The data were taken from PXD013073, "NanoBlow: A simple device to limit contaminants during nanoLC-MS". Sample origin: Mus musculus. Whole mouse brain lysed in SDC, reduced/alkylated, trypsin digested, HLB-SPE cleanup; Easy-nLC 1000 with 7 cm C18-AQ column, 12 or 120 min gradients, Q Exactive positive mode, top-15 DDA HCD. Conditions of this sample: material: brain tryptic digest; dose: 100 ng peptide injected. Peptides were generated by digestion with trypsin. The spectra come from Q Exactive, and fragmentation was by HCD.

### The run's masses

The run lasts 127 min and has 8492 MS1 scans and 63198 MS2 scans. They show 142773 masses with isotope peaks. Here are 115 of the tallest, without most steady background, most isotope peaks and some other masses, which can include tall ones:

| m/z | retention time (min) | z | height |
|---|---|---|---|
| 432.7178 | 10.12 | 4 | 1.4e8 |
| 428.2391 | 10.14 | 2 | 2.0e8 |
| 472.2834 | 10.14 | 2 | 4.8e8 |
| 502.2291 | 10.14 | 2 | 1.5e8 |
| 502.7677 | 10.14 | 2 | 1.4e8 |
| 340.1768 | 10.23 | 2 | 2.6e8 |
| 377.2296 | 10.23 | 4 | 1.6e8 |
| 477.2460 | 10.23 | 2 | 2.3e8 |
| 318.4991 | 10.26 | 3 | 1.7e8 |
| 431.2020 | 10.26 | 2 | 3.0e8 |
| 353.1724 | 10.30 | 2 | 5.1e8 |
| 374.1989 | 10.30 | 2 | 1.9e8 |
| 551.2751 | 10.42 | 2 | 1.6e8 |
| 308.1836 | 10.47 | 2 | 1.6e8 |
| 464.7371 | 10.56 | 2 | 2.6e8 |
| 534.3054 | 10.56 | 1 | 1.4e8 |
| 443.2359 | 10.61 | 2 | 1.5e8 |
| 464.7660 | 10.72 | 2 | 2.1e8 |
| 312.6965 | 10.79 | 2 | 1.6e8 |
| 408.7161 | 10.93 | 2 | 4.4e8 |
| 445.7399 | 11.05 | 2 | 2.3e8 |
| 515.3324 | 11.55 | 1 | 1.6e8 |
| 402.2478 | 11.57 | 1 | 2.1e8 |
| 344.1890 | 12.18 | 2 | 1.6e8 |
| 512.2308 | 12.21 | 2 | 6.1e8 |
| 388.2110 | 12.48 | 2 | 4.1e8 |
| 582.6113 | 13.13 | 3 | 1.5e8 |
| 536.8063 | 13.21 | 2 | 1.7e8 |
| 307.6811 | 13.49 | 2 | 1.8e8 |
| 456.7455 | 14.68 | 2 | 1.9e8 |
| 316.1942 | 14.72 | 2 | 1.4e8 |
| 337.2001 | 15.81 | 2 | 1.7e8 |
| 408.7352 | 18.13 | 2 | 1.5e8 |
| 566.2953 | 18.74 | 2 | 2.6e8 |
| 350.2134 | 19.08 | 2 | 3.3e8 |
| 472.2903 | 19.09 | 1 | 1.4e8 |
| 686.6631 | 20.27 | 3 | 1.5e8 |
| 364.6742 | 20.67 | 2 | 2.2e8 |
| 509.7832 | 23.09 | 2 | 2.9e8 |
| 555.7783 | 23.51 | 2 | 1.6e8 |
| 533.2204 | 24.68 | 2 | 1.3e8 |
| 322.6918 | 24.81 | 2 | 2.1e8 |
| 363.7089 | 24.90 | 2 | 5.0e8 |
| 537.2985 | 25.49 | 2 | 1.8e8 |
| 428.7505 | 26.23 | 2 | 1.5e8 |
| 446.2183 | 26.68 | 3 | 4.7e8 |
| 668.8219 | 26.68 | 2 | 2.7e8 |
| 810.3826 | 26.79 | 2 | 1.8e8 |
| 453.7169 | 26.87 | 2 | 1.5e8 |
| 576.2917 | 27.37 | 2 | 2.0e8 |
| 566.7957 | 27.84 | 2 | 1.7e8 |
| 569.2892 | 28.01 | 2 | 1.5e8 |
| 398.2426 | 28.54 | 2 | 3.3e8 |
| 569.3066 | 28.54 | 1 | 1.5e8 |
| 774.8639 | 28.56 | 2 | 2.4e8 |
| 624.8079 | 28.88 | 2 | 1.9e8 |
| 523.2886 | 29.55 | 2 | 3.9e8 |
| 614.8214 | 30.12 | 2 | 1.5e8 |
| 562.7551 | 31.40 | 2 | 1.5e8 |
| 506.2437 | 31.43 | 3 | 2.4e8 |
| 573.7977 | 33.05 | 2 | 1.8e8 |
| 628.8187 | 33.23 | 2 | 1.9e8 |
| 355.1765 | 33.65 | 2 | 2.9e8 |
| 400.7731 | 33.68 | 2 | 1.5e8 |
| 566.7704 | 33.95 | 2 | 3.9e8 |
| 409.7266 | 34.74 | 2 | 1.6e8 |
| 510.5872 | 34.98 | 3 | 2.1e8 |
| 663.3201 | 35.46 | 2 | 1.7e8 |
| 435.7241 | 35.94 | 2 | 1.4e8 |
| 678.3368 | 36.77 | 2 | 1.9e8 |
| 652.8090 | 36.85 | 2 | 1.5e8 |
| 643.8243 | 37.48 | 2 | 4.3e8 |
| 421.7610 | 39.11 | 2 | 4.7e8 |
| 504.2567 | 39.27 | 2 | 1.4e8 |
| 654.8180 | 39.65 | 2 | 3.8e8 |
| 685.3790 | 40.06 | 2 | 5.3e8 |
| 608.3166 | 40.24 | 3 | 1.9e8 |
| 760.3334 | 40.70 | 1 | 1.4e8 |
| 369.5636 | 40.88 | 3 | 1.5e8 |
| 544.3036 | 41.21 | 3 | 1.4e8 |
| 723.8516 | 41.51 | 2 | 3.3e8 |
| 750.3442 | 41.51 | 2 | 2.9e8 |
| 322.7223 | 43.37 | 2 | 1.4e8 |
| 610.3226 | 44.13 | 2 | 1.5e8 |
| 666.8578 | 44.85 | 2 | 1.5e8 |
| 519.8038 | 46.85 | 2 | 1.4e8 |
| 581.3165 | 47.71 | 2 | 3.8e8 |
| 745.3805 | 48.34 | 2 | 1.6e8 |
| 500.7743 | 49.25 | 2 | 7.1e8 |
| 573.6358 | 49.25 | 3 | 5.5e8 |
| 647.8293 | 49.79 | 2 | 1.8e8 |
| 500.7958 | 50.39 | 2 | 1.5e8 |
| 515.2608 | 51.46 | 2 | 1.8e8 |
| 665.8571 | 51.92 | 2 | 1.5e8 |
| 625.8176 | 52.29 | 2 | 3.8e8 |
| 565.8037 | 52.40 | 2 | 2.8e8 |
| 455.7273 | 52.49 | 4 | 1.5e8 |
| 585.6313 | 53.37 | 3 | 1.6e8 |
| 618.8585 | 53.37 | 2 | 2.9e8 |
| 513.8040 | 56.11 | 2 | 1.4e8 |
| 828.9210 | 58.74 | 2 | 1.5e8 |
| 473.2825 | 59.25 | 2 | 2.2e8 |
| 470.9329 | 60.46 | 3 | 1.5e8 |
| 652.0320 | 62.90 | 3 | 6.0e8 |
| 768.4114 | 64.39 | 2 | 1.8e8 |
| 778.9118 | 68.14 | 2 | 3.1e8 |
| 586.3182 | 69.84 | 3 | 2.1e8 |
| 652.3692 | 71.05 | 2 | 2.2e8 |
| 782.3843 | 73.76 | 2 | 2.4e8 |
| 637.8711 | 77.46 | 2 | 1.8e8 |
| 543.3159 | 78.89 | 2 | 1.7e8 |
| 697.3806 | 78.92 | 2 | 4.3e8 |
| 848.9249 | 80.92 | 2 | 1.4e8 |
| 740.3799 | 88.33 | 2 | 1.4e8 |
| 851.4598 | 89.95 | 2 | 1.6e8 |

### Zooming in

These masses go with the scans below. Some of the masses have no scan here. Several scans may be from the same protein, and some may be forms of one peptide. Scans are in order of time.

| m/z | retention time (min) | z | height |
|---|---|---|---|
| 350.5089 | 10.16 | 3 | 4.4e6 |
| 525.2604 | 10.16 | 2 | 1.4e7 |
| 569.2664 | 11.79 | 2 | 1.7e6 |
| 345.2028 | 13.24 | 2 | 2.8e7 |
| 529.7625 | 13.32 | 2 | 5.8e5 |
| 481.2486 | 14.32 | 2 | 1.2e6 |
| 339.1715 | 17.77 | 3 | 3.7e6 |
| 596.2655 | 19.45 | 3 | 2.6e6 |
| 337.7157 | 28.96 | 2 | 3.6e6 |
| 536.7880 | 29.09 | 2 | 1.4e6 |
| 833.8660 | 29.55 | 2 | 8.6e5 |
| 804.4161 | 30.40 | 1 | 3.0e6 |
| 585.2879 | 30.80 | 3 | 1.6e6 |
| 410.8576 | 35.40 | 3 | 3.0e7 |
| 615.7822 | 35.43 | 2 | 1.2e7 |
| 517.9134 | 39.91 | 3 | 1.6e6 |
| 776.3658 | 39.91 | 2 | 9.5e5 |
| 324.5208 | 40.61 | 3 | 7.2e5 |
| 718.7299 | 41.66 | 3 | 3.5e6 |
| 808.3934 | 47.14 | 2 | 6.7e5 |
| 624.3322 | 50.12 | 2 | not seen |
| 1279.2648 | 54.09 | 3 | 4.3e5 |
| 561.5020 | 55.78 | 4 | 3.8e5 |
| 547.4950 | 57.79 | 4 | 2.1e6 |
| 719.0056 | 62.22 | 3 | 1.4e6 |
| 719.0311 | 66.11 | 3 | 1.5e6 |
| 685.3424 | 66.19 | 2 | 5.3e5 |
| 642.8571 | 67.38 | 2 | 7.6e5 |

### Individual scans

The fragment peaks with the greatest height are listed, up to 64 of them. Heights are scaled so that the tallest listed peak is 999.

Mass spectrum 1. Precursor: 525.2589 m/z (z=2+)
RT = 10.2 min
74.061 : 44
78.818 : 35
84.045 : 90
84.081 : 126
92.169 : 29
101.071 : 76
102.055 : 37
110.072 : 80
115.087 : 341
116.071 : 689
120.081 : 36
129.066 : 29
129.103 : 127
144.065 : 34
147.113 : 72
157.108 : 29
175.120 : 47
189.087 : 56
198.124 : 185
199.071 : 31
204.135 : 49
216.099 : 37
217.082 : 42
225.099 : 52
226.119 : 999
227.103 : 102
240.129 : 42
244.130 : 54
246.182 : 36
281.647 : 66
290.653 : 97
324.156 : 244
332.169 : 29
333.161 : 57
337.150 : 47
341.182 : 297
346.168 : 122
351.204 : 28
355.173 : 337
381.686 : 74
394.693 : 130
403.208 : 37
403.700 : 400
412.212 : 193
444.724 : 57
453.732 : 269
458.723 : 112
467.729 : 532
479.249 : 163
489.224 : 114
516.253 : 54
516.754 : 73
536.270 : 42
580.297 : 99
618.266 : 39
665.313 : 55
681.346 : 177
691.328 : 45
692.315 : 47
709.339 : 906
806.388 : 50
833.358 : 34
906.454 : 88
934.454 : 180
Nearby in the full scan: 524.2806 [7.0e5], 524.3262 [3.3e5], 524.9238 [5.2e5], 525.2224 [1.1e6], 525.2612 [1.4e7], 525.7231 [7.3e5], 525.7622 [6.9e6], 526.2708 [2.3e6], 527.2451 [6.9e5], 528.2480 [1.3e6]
Peptide: RQGHTEPQP, 99%
Peak labels: imm T = 74.06; imm E-H2O = 84.05; imm Q = 101.07; imm E = 102.06; imm H = 110.07; y1 = 116.07; y2-H2O = 226.12; y2-NH3 = 227.10; b4++ = 240.13; y2 = 244.13; b5-H2O++ = 281.65; b5++ = 290.65; y3-NH3 = 324.16; y3 = 341.18; b6-H2O++ = 346.17; b6++ = 355.17; b7-H2O++ = 394.69; b7++ = 403.70; b8-H2O++ = 458.72; b8++ = 467.73; b4 = 479.25; precursor-H2O++ = 516.25; b5 = 580.30; a6 = 681.35; b6-H2O = 691.33; b6-NH3 = 692.32; b6 = 709.34; b7 = 806.39; a8 = 906.45; b8 = 934.45

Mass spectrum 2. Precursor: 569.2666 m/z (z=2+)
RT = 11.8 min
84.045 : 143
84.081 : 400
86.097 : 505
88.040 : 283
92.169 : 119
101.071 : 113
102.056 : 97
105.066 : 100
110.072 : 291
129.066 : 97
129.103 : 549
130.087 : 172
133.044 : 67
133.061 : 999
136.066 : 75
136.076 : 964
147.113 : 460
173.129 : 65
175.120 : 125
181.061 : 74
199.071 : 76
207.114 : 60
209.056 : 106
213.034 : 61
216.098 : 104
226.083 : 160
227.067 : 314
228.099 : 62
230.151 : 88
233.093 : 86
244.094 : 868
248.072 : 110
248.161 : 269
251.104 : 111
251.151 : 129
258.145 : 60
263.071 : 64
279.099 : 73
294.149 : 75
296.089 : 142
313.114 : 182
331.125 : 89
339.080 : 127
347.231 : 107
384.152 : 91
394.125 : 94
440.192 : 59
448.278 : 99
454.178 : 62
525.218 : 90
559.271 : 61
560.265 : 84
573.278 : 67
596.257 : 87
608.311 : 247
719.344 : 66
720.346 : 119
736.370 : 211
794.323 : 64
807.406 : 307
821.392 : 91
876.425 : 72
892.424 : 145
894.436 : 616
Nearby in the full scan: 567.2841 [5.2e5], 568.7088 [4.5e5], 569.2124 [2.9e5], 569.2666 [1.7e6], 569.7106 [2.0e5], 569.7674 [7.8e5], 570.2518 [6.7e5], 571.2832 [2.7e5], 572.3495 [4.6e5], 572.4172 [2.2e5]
Peptide: DQSAQC[Carbamidomethyl]TVTK, 99%
Peak labels: imm Q-NH3 = 84.05; imm K-NH3 = 84.08; a1 = 88.04; imm Q = 101.07; y1-H2O = 129.10; y1-NH3 = 130.09; imm C(cam) = 133.04; y1 = 147.11; a2 = 216.10; b2-H2O = 226.08; b2-NH3 = 227.07; y2-H2O = 230.15; b2 = 244.09; y2 = 248.16; b3-H2O = 313.11; b3 = 331.13; y3 = 347.23; b4-H2O = 384.15; y4 = 448.28; precursor-H2O++ = 560.27; y5 = 608.31; y6-NH3 = 719.34; y6 = 736.37; y7 = 807.41; y8-H2O = 876.43; y8 = 894.44
Probable co-eluting peptide: YDDM[Oxidation]AAC[Carbamidomethyl]M[Oxidation]K/2 at m/z 568.71, with b2 = 279.10; y2 = 294.15; b3 = 394.13; y3 = 454.18; y4 = 525.22; y5 = 596.26

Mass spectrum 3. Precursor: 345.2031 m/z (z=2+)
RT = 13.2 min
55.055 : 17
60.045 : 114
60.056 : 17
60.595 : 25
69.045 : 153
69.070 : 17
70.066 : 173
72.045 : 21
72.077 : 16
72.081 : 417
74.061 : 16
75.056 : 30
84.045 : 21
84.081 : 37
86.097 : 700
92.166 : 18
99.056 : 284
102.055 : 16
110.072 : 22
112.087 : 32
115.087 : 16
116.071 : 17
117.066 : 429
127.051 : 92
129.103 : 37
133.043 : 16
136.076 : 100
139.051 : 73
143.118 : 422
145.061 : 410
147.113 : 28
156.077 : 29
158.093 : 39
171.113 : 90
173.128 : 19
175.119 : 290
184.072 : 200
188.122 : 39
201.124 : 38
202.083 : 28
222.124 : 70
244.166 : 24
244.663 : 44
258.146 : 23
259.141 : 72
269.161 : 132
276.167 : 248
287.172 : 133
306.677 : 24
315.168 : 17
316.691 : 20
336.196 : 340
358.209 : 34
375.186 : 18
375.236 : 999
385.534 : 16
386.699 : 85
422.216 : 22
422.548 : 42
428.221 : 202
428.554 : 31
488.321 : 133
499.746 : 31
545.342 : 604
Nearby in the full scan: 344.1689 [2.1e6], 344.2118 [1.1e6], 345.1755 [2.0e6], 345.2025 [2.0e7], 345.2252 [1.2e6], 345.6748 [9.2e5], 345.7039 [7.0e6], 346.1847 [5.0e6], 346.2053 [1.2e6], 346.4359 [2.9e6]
Peptide: GSGIVTR, 99%
Peak labels: imm S = 60.05; imm V = 72.08; imm T = 74.06; imm L/I = 86.10; imm R-NH3 = 112.09; a2 = 117.07; b2-H2O = 127.05; internal-GI-CO = 143.12; b2 = 145.06; y1-NH3 = 158.09; internal-GI = 171.11; internal-VT-CO = 173.13; y1 = 175.12; b3-H2O = 184.07; internal-VT = 201.12; b3 = 202.08; y4++ = 244.66; internal-SGI = 258.15; y2-NH3 = 259.14; y2 = 276.17; a4 = 287.17; b4 = 315.17; y6++ = 316.69; precursor-H2O++ = 336.20; y3-NH3 = 358.21; y3 = 375.24; y4 = 488.32; y5 = 545.34

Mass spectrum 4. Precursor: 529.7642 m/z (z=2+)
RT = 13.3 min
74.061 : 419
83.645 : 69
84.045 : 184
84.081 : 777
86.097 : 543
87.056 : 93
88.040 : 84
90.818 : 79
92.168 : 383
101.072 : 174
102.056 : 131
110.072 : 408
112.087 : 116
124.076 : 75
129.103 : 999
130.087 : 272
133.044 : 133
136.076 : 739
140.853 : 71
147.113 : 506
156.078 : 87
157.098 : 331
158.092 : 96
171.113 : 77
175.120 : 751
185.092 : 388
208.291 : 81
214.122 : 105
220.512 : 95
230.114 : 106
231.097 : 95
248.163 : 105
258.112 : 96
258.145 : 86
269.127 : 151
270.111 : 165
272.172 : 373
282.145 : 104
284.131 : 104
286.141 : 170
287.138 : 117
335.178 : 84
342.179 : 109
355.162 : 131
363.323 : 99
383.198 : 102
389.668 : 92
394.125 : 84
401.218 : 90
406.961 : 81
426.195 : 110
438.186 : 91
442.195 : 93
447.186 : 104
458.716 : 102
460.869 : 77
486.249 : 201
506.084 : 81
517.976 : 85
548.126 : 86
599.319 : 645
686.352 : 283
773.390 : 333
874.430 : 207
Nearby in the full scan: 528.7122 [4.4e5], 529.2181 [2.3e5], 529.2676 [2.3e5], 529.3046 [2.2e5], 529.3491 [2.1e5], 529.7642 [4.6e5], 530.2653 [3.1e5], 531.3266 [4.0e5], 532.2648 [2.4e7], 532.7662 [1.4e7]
Peptide: SPTSSPTPQ[Deamidated]R, 98%
Peak labels: imm T = 74.06; imm R-NH3 = 112.09; a2 = 157.10; y1-NH3 = 158.09; y1 = 175.12; b2 = 185.09; a3 = 258.15; b3 = 286.14; y2-NH3 = 287.14; b4-H2O = 355.16; internal-SPTP = 383.20; y3 = 401.22; b5-H2O = 442.20; y9++ = 486.25; y5 = 599.32; y6 = 686.35; y7 = 773.39; y8 = 874.43

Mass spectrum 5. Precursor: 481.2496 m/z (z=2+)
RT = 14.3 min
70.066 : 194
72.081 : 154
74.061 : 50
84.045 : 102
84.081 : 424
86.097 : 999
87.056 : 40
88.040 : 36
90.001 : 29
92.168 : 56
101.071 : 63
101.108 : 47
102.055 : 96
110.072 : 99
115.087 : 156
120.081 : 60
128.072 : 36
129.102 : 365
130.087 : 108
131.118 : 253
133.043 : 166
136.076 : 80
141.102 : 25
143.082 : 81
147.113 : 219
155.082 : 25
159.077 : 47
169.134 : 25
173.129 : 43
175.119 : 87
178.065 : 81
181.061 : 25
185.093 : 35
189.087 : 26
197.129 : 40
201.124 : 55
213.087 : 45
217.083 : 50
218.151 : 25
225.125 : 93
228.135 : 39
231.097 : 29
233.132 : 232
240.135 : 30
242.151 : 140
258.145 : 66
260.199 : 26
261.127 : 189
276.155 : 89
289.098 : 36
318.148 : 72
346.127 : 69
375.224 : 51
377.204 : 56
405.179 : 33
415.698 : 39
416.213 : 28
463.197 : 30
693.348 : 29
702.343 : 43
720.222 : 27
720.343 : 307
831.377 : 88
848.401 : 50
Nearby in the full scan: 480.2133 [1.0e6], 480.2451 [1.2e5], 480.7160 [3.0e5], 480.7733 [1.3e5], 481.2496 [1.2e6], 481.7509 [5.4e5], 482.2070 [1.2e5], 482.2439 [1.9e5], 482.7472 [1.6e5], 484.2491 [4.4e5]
Peptide: LQSEEVEK, 99%
Peak labels: imm V = 72.08; imm E-H2O = 84.05; imm K-NH3 = 84.08; imm L/I = 86.10; imm Q = 101.07; imm K = 101.11; imm E = 102.06; y1-H2O = 129.10; y1-NH3 = 130.09; y1 = 147.11; b2-NH3 = 225.13; b2 = 242.15; y2-H2O = 258.15; y2 = 276.16; internal-SEE = 346.13; y3 = 375.22; y7-H2O++ = 415.70; y6 = 720.34; y7-NH3 = 831.38; y7 = 848.40

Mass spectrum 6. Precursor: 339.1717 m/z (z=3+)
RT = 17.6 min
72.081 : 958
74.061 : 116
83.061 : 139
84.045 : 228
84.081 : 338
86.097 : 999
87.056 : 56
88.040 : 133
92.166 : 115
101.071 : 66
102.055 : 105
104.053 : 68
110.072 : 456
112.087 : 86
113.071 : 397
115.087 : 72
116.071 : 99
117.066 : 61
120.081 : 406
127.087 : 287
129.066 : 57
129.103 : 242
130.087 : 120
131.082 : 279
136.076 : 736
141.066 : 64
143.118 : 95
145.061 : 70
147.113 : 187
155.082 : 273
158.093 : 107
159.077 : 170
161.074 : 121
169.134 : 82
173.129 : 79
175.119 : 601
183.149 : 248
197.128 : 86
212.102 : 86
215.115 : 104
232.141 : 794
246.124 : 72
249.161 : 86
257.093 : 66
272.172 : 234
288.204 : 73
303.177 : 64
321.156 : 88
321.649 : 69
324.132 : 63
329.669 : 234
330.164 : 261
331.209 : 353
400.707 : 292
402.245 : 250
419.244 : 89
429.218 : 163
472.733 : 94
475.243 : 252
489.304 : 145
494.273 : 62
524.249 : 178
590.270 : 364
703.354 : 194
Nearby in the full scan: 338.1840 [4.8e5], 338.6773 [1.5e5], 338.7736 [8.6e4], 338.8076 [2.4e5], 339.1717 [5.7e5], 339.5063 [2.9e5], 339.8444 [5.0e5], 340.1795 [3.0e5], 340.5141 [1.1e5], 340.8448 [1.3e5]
Peptide: ASGPIDHYR, 99%
Peak labels: imm L/I = 86.10; imm D = 88.04; imm H = 110.07; imm R-NH3 = 112.09; a2 = 131.08; imm Y = 136.08; b2-H2O = 141.07; y1-NH3 = 158.09; b2 = 159.08; y1 = 175.12; y2-NH3 = 321.16; y6++ = 400.71; y7++ = 429.22; y8++ = 472.73; y3 = 475.24; y4 = 590.27; y5 = 703.35

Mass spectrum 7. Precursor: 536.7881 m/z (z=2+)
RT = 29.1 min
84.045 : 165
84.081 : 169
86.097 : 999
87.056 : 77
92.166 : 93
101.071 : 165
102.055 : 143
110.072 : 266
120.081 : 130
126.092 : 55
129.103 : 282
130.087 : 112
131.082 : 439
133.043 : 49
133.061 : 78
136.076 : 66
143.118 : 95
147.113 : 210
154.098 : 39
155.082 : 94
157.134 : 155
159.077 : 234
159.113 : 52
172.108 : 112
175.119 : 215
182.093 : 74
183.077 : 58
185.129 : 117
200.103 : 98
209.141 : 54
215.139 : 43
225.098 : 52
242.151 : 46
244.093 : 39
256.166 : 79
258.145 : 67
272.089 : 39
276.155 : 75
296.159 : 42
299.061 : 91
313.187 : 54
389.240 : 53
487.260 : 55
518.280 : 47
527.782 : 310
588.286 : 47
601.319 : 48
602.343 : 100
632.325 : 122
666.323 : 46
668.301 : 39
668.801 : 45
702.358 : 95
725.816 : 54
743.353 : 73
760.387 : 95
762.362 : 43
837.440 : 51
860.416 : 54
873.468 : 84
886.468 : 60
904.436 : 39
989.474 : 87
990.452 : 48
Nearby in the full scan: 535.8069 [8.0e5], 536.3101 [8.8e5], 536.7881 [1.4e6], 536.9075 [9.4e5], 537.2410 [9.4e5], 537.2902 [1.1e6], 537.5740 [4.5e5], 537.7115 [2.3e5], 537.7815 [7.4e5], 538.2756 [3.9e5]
Peptide: QALQNELEK, 99%
Peak labels: imm E-H2O = 84.05; imm K-NH3 = 84.08; imm L/I = 86.10; imm N = 87.06; a1 = 101.07; imm E = 102.06; y1-H2O = 129.10; y1-NH3 = 130.09; y1 = 147.11; internal-AL-CO = 157.13; a2 = 172.11; b2-H2O = 182.09; b2-NH3 = 183.08; internal-AL = 185.13; b2 = 200.10; internal-LQ = 242.15; internal-NE = 244.09; y2-H2O = 258.15; y2 = 276.16; b3-NH3 = 296.16; b3 = 313.19; y3 = 389.24; y4 = 518.28; precursor-H2O++ = 527.78; y5 = 632.33; b6-H2O = 666.32; y6-NH3 = 743.35; y6 = 760.39; y7 = 873.47

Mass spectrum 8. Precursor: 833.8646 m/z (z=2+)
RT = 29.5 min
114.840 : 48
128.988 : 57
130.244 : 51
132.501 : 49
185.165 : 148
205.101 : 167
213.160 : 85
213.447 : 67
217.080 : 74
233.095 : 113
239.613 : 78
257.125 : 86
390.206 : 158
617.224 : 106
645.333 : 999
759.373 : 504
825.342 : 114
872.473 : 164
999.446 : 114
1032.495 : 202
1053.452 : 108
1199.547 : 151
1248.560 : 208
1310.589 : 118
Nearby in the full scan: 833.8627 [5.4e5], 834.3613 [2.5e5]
Peptide: MTGESEC[Carbamidomethyl]LNPSAQSR, 99%
Peak labels: a2 = 205.10; internal-ES = 217.08; b2 = 233.10; y3 = 390.21; b6-H2O = 617.22; y6 = 645.33; y7 = 759.37; precursor-NH3++ = 825.34; y8 = 872.47; y9 = 1032.50; y11 = 1248.56

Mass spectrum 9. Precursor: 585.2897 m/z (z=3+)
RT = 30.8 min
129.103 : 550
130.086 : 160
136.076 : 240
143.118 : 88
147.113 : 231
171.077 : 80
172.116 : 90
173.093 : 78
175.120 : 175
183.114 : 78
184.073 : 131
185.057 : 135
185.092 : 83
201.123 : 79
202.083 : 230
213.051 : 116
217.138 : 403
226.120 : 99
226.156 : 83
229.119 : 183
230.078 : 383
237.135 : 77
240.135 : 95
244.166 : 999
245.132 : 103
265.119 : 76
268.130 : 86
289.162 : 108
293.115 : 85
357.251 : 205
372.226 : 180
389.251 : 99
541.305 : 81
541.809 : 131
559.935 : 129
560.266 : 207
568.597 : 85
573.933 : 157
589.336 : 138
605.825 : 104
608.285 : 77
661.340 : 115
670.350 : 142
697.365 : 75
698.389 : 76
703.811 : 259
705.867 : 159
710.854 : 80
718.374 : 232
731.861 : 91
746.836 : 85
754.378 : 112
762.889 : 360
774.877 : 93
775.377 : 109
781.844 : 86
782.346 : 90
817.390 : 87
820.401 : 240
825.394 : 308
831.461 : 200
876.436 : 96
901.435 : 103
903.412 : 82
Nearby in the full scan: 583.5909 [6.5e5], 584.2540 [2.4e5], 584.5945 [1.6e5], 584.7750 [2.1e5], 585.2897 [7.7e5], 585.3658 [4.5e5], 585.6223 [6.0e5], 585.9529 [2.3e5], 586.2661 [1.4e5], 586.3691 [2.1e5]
Peptide: NDNAEEHLLEAENKK, 99%
Peak labels: y1-H2O = 129.10; y1-NH3 = 130.09; y1 = 147.11; a2 = 202.08; b2-NH3 = 213.05; b2 = 230.08; y3-NH3 = 372.23; y3 = 389.25; y9++ = 541.31; y5 = 589.34; y10++ = 605.83; y11-H2O++ = 661.34; y11++ = 670.35; y12++ = 705.87; y6 = 718.37; y13-NH3++ = 754.38; y13++ = 762.89; y14++ = 820.40; y7 = 831.46

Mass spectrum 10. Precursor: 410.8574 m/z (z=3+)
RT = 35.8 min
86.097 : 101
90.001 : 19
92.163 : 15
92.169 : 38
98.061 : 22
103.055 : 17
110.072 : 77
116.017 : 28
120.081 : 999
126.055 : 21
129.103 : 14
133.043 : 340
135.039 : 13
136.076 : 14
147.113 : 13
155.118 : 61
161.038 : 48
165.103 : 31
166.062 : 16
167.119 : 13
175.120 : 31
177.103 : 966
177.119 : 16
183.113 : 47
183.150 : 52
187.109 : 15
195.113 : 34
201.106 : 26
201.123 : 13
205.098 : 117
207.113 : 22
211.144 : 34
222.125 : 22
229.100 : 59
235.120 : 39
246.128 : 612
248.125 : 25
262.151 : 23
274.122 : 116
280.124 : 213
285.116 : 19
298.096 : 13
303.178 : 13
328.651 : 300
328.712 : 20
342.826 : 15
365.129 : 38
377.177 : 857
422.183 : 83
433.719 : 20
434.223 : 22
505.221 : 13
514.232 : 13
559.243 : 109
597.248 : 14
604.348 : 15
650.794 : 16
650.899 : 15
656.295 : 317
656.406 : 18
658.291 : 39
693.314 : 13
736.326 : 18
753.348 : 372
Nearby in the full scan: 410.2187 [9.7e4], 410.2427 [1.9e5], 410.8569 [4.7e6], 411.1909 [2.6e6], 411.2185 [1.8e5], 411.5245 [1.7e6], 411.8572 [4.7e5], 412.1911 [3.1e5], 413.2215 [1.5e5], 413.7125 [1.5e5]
Peptide: GFC[Carbamidomethyl]LPPHC[Carbamidomethyl]SR, 99%
Peak labels: imm L/I = 86.10; imm H = 110.07; imm F = 120.08; imm C(cam) = 133.04; internal-PP-CO = 167.12; y1 = 175.12; a2 = 177.10; internal-LP-CO = 183.15; internal-PP = 195.11; b2 = 205.10; internal-LP = 211.14; internal-PH = 235.12; internal-C[Carbamidomethyl]L-CO = 246.13; y2 = 262.15; internal-C[Carbamidomethyl]L = 274.12; y4++ = 280.12; internal-HC[Carbamidomethyl] = 298.10; y5++ = 328.65; y8+++ = 342.83; b3 = 365.13; y6++ = 377.18; y3 = 422.18; y7++ = 433.72; y8-NH3++ = 505.22; y4 = 559.24; y5 = 656.30; y6-NH3 = 736.33; y6 = 753.35

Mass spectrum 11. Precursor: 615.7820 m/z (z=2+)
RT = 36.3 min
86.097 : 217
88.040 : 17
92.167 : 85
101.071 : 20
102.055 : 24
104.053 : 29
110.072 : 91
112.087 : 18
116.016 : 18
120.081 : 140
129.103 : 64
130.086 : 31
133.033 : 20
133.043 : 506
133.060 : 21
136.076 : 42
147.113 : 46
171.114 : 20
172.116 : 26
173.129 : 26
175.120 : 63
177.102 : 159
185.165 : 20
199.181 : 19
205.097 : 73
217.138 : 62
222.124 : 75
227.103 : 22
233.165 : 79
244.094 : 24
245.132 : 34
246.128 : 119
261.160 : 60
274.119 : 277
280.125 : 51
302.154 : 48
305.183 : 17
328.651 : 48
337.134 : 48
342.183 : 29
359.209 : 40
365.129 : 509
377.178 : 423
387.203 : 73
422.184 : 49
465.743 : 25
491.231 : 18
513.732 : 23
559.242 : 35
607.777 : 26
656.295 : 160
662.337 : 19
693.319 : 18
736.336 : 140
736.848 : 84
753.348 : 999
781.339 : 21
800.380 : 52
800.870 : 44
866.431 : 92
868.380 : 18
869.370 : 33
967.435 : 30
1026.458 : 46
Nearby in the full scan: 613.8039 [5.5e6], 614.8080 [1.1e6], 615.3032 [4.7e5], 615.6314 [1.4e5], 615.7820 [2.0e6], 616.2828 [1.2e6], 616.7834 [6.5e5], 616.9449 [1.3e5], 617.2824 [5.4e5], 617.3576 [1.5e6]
The same neutral mass as scan 10, at another charge. Recurring here: scan 10's b3, y1, y3, y4, y5, y5++, y6 and y6++.
Peptide: GFC[Carbamidomethyl]LPPHC[Carbamidomethyl]SR, 99%
Peak labels: imm L/I = 86.10; imm H = 110.07; imm R-NH3 = 112.09; imm F = 120.08; imm C(cam) = 133.04; y1 = 175.12; a2 = 177.10; b2 = 205.10; y5++ = 328.65; a3 = 337.13; b3 = 365.13; y6++ = 377.18; y3 = 422.18; y8++ = 513.73; y4 = 559.24; y5 = 656.30; y6 = 753.35; y7 = 866.43; y8 = 1026.46

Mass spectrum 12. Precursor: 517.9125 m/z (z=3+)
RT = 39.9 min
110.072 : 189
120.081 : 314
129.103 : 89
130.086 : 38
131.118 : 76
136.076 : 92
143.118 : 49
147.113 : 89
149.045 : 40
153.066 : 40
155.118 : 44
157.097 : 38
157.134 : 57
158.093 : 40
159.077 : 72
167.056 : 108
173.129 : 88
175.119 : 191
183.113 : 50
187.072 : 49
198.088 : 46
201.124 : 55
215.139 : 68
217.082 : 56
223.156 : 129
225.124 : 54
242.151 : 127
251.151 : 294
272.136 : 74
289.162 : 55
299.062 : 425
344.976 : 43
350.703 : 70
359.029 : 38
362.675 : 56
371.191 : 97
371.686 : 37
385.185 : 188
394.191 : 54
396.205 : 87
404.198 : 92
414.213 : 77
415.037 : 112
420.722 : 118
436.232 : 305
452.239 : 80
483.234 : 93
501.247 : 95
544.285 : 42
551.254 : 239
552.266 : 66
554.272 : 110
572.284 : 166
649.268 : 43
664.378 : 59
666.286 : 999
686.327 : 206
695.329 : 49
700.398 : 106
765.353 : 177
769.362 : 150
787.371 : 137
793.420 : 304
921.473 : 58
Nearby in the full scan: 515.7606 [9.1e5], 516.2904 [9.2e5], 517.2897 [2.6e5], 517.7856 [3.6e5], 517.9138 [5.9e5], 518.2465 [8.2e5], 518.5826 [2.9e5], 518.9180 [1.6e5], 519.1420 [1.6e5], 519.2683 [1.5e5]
Peptide: HLYSANTVDDFNR, 99%
Peak labels: imm H = 110.07; imm F = 120.08; imm Y = 136.08; y1-NH3 = 158.09; internal-SA = 159.08; internal-TV-CO = 173.13; y1 = 175.12; internal-TV-H2O = 183.11; internal-TV = 201.12; a2 = 223.16; b2 = 251.15; y2-NH3 = 272.14; y2 = 289.16; b7-H2O++ = 385.19; b7++ = 394.19; b3-H2O = 396.21; b3 = 414.21; y3 = 436.23; b4-H2O = 483.23; b4 = 501.25; a5 = 544.29; y4 = 551.25; b5-H2O = 554.27; b5 = 572.28; y5 = 666.29; b6 = 686.33; y6 = 765.35; b7-H2O = 769.36; b7 = 787.37

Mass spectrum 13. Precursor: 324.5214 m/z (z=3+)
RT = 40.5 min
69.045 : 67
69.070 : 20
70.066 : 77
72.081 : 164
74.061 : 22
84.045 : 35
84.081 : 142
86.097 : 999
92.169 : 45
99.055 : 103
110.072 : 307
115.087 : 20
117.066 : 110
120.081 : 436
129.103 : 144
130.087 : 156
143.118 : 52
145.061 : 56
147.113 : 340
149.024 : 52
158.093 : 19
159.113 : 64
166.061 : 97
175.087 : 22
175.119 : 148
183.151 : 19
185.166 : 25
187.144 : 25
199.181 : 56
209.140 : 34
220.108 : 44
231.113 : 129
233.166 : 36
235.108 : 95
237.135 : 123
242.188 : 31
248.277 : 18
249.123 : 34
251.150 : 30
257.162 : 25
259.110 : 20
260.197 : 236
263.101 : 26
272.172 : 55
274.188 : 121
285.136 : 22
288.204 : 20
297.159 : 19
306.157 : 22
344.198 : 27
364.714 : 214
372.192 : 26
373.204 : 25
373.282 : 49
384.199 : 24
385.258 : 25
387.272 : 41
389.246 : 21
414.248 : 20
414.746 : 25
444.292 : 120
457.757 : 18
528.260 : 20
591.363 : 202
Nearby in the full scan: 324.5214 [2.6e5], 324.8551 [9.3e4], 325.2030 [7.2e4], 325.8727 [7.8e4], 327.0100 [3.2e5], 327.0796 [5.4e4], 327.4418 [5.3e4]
Peptide: GSVHFGLVR, 99%
Peak labels: imm V = 72.08; imm L/I = 86.10; imm H = 110.07; a2 = 117.07; imm F = 120.08; b2 = 145.06; y1-NH3 = 158.09; y1 = 175.12; internal-VH-CO = 209.14; internal-VH = 237.14; y2-NH3 = 257.16; y2 = 274.19; internal-HF = 285.14; y6++ = 364.71; y3 = 387.27; y7++ = 414.25; y4 = 444.29; b5 = 528.26; y5 = 591.36

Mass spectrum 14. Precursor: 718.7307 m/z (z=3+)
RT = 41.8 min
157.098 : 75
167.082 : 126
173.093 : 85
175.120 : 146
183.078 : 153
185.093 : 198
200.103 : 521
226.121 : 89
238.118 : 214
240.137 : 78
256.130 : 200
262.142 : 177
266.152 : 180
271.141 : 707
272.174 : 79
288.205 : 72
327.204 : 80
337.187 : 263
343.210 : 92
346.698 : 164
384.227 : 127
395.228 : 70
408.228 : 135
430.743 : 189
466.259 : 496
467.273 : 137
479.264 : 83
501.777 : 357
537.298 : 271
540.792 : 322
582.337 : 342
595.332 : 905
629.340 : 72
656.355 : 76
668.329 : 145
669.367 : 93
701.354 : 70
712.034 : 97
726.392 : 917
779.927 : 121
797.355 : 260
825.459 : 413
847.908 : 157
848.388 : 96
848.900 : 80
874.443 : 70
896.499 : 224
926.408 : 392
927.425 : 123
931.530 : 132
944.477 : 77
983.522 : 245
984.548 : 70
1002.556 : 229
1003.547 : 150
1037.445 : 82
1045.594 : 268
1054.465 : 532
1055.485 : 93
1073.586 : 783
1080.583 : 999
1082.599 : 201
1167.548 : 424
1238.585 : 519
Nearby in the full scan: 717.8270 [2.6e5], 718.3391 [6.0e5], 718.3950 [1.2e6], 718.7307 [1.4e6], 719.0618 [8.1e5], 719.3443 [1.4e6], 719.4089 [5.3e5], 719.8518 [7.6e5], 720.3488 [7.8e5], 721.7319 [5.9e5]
Peptide: RAPAAQPPAAAAPSAVGSPAAAPR isolated at M+1, 90%
Peak labels: internal-VG = 157.10; internal-PS-H2O = 167.08; y1 = 175.12; internal-PS = 185.09; internal-AQ = 200.10; internal-QP = 226.12; internal-APS-H2O = 238.12; internal-APA = 240.14; internal-APS = 256.13; internal-PPA = 266.15; internal-AAQ = 271.14; y2 = 272.17; internal-PPAA = 337.19; y3 = 343.21; b7++ = 346.70; b8++ = 395.23; internal-PPAAA = 408.23; b9++ = 430.74; b10++ = 466.26; b5 = 467.27; internal-PPAAAA = 479.26; b11++ = 501.78; b12++ = 537.30; y12++ = 540.79; y6 = 582.34; b6 = 595.33; b14++ = 629.34; b15-NH3++ = 656.36; y7 = 669.37; y8 = 726.39; y18++ = 779.93; y9 = 825.46; y10 = 896.50; y11 = 983.52; b11-H2O = 984.55; b11 = 1002.56; a12 = 1045.59; b12 = 1073.59; y12 = 1080.58

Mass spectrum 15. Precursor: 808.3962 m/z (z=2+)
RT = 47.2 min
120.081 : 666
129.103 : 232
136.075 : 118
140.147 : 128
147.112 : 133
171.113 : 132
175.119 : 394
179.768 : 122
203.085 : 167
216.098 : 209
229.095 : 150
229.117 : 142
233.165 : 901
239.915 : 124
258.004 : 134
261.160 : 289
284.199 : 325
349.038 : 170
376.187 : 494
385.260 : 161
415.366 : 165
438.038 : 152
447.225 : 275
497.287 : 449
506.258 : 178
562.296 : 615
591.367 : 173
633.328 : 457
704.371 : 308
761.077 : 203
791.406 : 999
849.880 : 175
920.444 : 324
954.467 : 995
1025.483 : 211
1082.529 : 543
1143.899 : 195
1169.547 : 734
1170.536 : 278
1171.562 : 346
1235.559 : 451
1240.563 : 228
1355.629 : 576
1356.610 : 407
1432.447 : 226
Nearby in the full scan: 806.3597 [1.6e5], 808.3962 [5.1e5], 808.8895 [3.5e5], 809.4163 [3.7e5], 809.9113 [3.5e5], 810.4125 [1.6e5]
Peptide: FLDASQYSAAGGSSVR, 99%
Peak labels: imm F = 120.08; imm Y = 136.08; y1 = 175.12; internal-SQ = 216.10; internal-LD = 229.12; a2 = 233.17; b2 = 261.16; b3 = 376.19; b4 = 447.23; y6 = 562.30; y7 = 633.33; y8 = 704.37; y9 = 791.41; y10 = 954.47; y11 = 1082.53; y12 = 1169.55; y14 = 1355.63

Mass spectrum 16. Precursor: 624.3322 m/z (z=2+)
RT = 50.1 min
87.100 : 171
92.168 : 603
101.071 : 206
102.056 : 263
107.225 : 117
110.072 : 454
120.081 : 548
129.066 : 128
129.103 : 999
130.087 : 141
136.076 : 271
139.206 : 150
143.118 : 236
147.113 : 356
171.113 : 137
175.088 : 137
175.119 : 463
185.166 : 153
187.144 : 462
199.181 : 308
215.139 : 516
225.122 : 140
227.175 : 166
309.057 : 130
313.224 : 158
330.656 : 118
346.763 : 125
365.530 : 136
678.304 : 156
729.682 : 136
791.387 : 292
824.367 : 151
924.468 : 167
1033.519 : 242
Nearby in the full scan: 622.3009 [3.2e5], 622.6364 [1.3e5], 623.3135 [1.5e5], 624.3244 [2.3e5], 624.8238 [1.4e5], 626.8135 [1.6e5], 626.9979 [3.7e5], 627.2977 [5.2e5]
Peptide: TLELISTEGER, 75%
Peak labels: imm E = 102.06; y1 = 175.12; a2 = 187.14; b2 = 215.14; y6 = 678.30; y7 = 791.39; y9 = 1033.52

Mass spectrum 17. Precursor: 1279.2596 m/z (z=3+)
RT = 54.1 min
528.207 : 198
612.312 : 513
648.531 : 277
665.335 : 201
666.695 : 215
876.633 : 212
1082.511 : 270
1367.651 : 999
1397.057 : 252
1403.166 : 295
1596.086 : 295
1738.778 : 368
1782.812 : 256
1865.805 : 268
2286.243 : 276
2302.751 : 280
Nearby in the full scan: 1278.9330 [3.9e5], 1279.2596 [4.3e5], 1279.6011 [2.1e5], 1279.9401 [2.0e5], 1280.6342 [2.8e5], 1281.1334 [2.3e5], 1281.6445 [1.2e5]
Peptide: AAQSGEGDEALAPTQTLAEKPTEGPEAGGAEEEPPGGER isolated at M+2, 45% or AAQ[Deamidated]SGEGDEALAPTQTLAEKPTEGPEAGGAEEEPPGGER isolated at M+1, 10%
Peak labels under the best match: y6 = 612.31; y27++ = 1367.65; y28++ = 1403.17; y35++ = 1738.78; y19 = 1865.81

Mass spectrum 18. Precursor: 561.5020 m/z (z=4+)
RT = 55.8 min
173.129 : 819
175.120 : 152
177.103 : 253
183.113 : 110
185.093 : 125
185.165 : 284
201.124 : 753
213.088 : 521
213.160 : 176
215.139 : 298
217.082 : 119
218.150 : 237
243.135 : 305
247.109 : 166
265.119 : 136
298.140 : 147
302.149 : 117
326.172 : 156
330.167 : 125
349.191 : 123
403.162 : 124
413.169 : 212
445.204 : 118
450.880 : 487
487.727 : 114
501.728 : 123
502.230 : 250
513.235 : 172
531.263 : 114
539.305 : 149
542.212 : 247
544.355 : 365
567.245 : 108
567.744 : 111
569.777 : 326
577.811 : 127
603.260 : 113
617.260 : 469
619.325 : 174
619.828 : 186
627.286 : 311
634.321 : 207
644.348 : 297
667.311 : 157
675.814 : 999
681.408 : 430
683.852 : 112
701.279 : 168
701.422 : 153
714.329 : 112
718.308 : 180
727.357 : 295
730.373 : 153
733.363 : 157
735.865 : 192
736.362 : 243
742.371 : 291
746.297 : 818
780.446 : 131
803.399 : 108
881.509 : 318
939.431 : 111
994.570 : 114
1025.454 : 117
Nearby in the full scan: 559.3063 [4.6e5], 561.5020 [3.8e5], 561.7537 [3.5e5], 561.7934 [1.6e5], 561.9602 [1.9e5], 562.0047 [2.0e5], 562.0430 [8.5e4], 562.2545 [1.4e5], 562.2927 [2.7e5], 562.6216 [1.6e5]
Peptide: [Carbamidomethyl]-FPAEDEFPDLSSHNNHMAK, 70%
Peak labels: a1 = 177.10; y2-NH3 = 201.12; y2 = 218.15; internal-PAE = 298.14; b2 = 302.15; internal-PDL = 326.17; y3 = 349.19; internal-PAED = 413.17; y12+++ = 450.88; b4 = 502.23; y9++ = 513.24; internal-PAEDE = 542.21; y10++ = 569.78; b5 = 617.26; y11++ = 627.29; y12-NH3++ = 667.31; y12++ = 675.81; y6 = 714.33; a6 = 718.31; b6 = 746.30; y9 = 1025.45

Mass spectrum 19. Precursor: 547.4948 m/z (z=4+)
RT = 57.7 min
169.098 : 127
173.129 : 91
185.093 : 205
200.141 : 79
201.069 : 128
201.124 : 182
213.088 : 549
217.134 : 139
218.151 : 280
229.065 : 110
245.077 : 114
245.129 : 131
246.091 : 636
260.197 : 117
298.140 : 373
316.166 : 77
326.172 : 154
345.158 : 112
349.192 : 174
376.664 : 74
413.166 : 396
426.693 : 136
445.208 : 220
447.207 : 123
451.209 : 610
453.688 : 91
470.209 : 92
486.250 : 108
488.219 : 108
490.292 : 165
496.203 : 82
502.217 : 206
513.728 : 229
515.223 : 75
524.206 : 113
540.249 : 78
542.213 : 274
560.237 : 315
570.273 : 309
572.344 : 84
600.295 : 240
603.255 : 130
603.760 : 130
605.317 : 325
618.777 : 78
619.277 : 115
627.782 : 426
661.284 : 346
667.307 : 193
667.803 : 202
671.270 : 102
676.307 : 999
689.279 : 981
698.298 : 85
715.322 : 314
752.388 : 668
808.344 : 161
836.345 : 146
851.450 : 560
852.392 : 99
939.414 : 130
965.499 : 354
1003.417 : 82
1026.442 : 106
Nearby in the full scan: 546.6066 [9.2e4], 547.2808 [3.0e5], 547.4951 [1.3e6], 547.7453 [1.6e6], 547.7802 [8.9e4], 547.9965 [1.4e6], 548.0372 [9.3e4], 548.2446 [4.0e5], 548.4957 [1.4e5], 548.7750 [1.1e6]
Peptide: FPAEDEFPDLSSHN[Deamidated]NHMAK, 90% or FPAEDEFPDLSSHNN[Deamidated]HMAK, 5%
Peak labels under the best match: internal-PA = 169.10; internal-PD-CO = 185.09; y2-H2O = 200.14; y2-NH3 = 201.12; internal-PD = 213.09; a2 = 217.13; y2 = 218.15; internal-ED = 245.08; b2 = 245.13; internal-PAE = 298.14; b3 = 316.17; internal-PDL = 326.17; y3 = 349.19; internal-PAED = 413.17; y7++ = 426.69; b4 = 445.21; y12+++ = 451.21; y8++ = 470.21; y4 = 486.25; y9++ = 513.73; internal-PAEDE = 542.21; b5 = 560.24; y10++ = 570.27; y5 = 600.30; y11-H2O++ = 618.78; y11-H2O++ M+1 = 619.28; y11++ = 627.78; a6 = 661.28; y12-H2O++ = 667.31; y12-NH3++ = 667.80; b6-H2O = 671.27; y12++ = 676.31; b6 = 689.28; y6-NH3 = 698.30; y6 = 715.32; b7 = 836.35; y8 = 939.41; y9 = 1026.44

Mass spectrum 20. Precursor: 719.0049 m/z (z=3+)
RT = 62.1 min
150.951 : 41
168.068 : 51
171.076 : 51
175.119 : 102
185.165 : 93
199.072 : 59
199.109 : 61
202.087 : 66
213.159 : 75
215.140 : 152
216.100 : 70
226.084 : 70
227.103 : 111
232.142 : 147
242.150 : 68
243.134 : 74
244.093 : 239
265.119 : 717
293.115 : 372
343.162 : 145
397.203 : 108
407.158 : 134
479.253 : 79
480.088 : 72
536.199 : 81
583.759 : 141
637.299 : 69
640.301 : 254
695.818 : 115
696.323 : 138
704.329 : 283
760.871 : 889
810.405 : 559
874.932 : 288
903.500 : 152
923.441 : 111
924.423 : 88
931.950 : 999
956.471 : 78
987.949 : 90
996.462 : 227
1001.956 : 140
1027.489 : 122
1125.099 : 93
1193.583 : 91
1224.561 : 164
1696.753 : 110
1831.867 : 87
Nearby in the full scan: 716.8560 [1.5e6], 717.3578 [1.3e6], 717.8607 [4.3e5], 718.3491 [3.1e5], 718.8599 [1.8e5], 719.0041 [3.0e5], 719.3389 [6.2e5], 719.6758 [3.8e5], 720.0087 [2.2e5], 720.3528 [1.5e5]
Peptide: YENEVLQLEEDERFEGR, 99%
Peak labels: y1 = 175.12; internal-VL-CO = 185.17; internal-VL = 213.16; internal-LE-CO = 215.14; internal-EN-CO = 216.10; internal-EN-H2O = 226.08; y2 = 232.14; internal-LQ = 242.15; internal-LE = 243.13; internal-EN = 244.09; a2 = 265.12; b2 = 293.12; internal-NEV = 343.16; y6++ = 397.20; b3 = 407.16; b4 = 536.20; y9++ = 583.76; y10++ = 640.30; y11-NH3++ = 695.82; y11-NH3++ M+1 = 696.32; y11++ = 704.33; y12++ = 760.87; y13++ = 810.41; y14++ = 874.93; y15-NH3++ = 923.44; y15++ = 931.95; y16-NH3++ = 987.95; y16++ = 996.46

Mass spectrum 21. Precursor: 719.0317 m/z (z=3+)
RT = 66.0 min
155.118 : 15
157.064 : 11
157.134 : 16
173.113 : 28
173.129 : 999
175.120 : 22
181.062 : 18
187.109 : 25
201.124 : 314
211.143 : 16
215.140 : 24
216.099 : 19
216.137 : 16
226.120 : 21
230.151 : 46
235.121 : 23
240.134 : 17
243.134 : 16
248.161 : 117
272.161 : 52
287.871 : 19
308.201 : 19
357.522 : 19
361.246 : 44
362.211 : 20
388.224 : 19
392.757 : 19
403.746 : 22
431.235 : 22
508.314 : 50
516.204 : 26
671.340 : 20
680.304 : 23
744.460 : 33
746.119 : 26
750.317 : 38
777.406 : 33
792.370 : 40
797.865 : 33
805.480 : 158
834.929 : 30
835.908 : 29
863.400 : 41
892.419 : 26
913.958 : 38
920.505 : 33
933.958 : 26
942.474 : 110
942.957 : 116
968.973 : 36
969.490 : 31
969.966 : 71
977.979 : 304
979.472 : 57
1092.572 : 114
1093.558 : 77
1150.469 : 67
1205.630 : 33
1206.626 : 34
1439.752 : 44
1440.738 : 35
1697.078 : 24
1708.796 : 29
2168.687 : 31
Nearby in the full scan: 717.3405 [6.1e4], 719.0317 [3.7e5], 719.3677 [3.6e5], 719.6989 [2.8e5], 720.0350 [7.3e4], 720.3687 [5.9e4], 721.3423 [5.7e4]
Peptide: SIAGGTDNPHIGDDPSIFITK, 99%
Peak labels: a2 = 173.13; b2 = 201.12; internal-IT = 215.14; internal-GGT = 216.10; y2-H2O = 230.15; internal-PH = 235.12; y2 = 248.16; b3 = 272.16; y3 = 361.25; internal-FIT = 362.21; y4 = 508.31; y14++ = 777.41; y7 = 805.48; y15++ = 834.93; y17++ = 913.96; y8 = 920.51; y18-NH3++ = 933.96; y18++ = 942.47; y19-H2O++ = 968.97; y19++ = 977.98; y10 = 1092.57; y11 = 1205.63; y11 M+1 = 1206.63; y13 = 1439.75

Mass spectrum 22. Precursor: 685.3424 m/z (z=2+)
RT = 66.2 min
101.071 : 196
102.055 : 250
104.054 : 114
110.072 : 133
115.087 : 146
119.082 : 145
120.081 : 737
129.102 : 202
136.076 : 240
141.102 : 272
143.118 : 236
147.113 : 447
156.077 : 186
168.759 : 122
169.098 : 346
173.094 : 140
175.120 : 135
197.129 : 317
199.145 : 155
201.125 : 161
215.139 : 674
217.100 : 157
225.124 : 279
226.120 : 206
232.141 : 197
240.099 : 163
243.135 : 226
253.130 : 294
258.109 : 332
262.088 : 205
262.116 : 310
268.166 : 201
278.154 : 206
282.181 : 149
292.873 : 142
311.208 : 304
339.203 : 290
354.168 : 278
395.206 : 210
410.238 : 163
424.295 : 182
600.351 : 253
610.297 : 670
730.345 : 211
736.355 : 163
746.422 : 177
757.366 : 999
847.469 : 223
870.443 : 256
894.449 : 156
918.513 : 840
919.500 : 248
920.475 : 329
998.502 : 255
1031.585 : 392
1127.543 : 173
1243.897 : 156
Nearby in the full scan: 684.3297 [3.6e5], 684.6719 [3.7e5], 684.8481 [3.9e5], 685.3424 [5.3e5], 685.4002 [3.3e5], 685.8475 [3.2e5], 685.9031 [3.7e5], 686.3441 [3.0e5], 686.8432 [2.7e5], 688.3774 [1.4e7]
Peptide: ELEQLFSQYGR, 99%
Peak labels: imm Q = 101.07; a1 = 102.06; imm F = 120.08; imm Y = 136.08; y1 = 175.12; a2 = 215.14; b2-H2O = 225.12; y2 = 232.14; b2 = 243.14; b3-H2O = 354.17; y3 = 395.21; y5 = 610.30; y6 = 757.37; y7 = 870.44; y8 = 998.50; y9 = 1127.54
Probable co-eluting peptide: LGPALATGNVVVMK/2 at m/z 685.40, with y1 = 147.11; b3 = 268.17; y2 = 278.15; b4 = 339.20; y7 = 746.42; y8 = 847.47; y9 = 918.51

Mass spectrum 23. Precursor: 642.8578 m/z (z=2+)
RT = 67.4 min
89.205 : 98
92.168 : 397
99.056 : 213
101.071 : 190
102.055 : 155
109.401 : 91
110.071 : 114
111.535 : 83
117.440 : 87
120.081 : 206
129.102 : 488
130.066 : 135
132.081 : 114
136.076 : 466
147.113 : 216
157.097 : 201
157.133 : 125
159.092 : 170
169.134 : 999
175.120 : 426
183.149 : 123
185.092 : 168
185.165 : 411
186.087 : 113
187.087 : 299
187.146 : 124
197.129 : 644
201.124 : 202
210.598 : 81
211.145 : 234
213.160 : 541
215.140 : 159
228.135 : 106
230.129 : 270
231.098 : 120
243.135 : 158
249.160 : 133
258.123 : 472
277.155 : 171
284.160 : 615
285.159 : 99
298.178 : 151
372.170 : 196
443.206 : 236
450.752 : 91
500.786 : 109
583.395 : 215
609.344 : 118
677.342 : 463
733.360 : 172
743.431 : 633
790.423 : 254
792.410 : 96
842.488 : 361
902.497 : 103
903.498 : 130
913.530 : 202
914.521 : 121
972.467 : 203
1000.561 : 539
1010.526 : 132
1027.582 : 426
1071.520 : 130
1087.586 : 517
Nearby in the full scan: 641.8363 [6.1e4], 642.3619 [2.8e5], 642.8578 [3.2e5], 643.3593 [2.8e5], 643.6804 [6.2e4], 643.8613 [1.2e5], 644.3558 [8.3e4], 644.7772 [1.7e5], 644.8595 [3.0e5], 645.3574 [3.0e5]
Peptide: AWNAVC[Carbamidomethyl]PLVVR, 90%
Peak labels: imm W = 159.09; y1 = 175.12; a2 = 230.13; b2 = 258.12; internal-NAV = 285.16; b3 = 372.17; b4 = 443.21; y5 = 583.40; y6 = 743.43; y7 = 842.49; y8 = 913.53; y9 = 1027.58

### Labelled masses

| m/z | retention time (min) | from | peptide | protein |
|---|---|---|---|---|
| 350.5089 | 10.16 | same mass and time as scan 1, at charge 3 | RQGHTEPQP | Acot7 |
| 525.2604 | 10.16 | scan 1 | RQGHTEPQP | Acot7 |
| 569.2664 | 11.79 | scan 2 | DQSAQC[Carbamidomethyl]TVTK | Huwe1 |
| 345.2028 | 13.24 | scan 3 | GSGIVTR | Dnm1 (or a close relative) |
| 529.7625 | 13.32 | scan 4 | SPTSSPTPQ[Deamidated]R | Dnm1 |
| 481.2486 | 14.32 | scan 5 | LQSEEVEK | Camk4 |
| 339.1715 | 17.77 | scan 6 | ASGPIDHYR | Tnr |
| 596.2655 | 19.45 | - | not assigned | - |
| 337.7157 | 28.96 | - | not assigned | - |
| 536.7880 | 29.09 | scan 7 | QALQNELEK | Mtcl3 |
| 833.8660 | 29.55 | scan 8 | MTGESEC[Carbamidomethyl]LNPSAQSR | Slk |
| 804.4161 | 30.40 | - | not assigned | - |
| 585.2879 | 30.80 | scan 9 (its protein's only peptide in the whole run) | NDNAEEHLLEAENKK | Bcap29 (rests on one peptide) |
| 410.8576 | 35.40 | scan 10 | GFC[Carbamidomethyl]LPPHC[Carbamidomethyl]SR | Ckb |
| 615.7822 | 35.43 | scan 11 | GFC[Carbamidomethyl]LPPHC[Carbamidomethyl]SR | Ckb |
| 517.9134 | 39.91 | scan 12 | HLYSANTVDDFNR | Dpp6 |
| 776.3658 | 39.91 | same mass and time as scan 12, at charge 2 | HLYSANTVDDFNR | Dpp6 |
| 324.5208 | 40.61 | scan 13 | GSVHFGLVR | Ube2o |
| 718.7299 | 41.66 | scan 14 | RAPAAQPPAAAAPSAVGSPAAAPR isolated at M+1 | - |
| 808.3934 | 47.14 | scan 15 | FLDASQYSAAGGSSVR | Exoc4 |
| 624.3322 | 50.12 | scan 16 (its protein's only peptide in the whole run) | TLELISTEGER (uncertain) | Nup214, if the peptide is right (rests on one peptide) |
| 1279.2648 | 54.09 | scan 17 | AAQSGEGDEALAPTQTLAEKPTEGPEAGGAEEEPPGGER isolated at M+2 (only a guess) | Slk, if the peptide is right |
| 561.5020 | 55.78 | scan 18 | [Carbamidomethyl]-FPAEDEFPDLSSHNNHMAK (uncertain) | Ckb, if the peptide is right |
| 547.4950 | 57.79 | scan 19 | FPAEDEFPDLSSHN[Deamidated]NHMAK (site uncertain) | Ckb |
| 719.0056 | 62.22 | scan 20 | YENEVLQLEEDERFEGR | Scn1b |
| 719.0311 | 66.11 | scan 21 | SIAGGTDNPHIGDDPSIFITK | Dlg4 |
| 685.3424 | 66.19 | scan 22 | ELEQLFSQYGR | Elavl2 (or a close relative) |
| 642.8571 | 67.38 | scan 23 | AWNAVC[Carbamidomethyl]PLVVR | Cyria |

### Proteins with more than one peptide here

- Scans 3 and 4: 2 peptides of Dynamin-1 (Dnm1, P39053). These scans cover residues 60-66 and 774-783 of its 867 residues. 1 of the peptides could also come from a close relative.
- Scans 10, 11 and 19: 2 peptides of Creatine kinase B-type (Ckb, Q04447). These scans cover residues 14-32 and 139-148 of its 381 residues. Scan 18 may belong here too.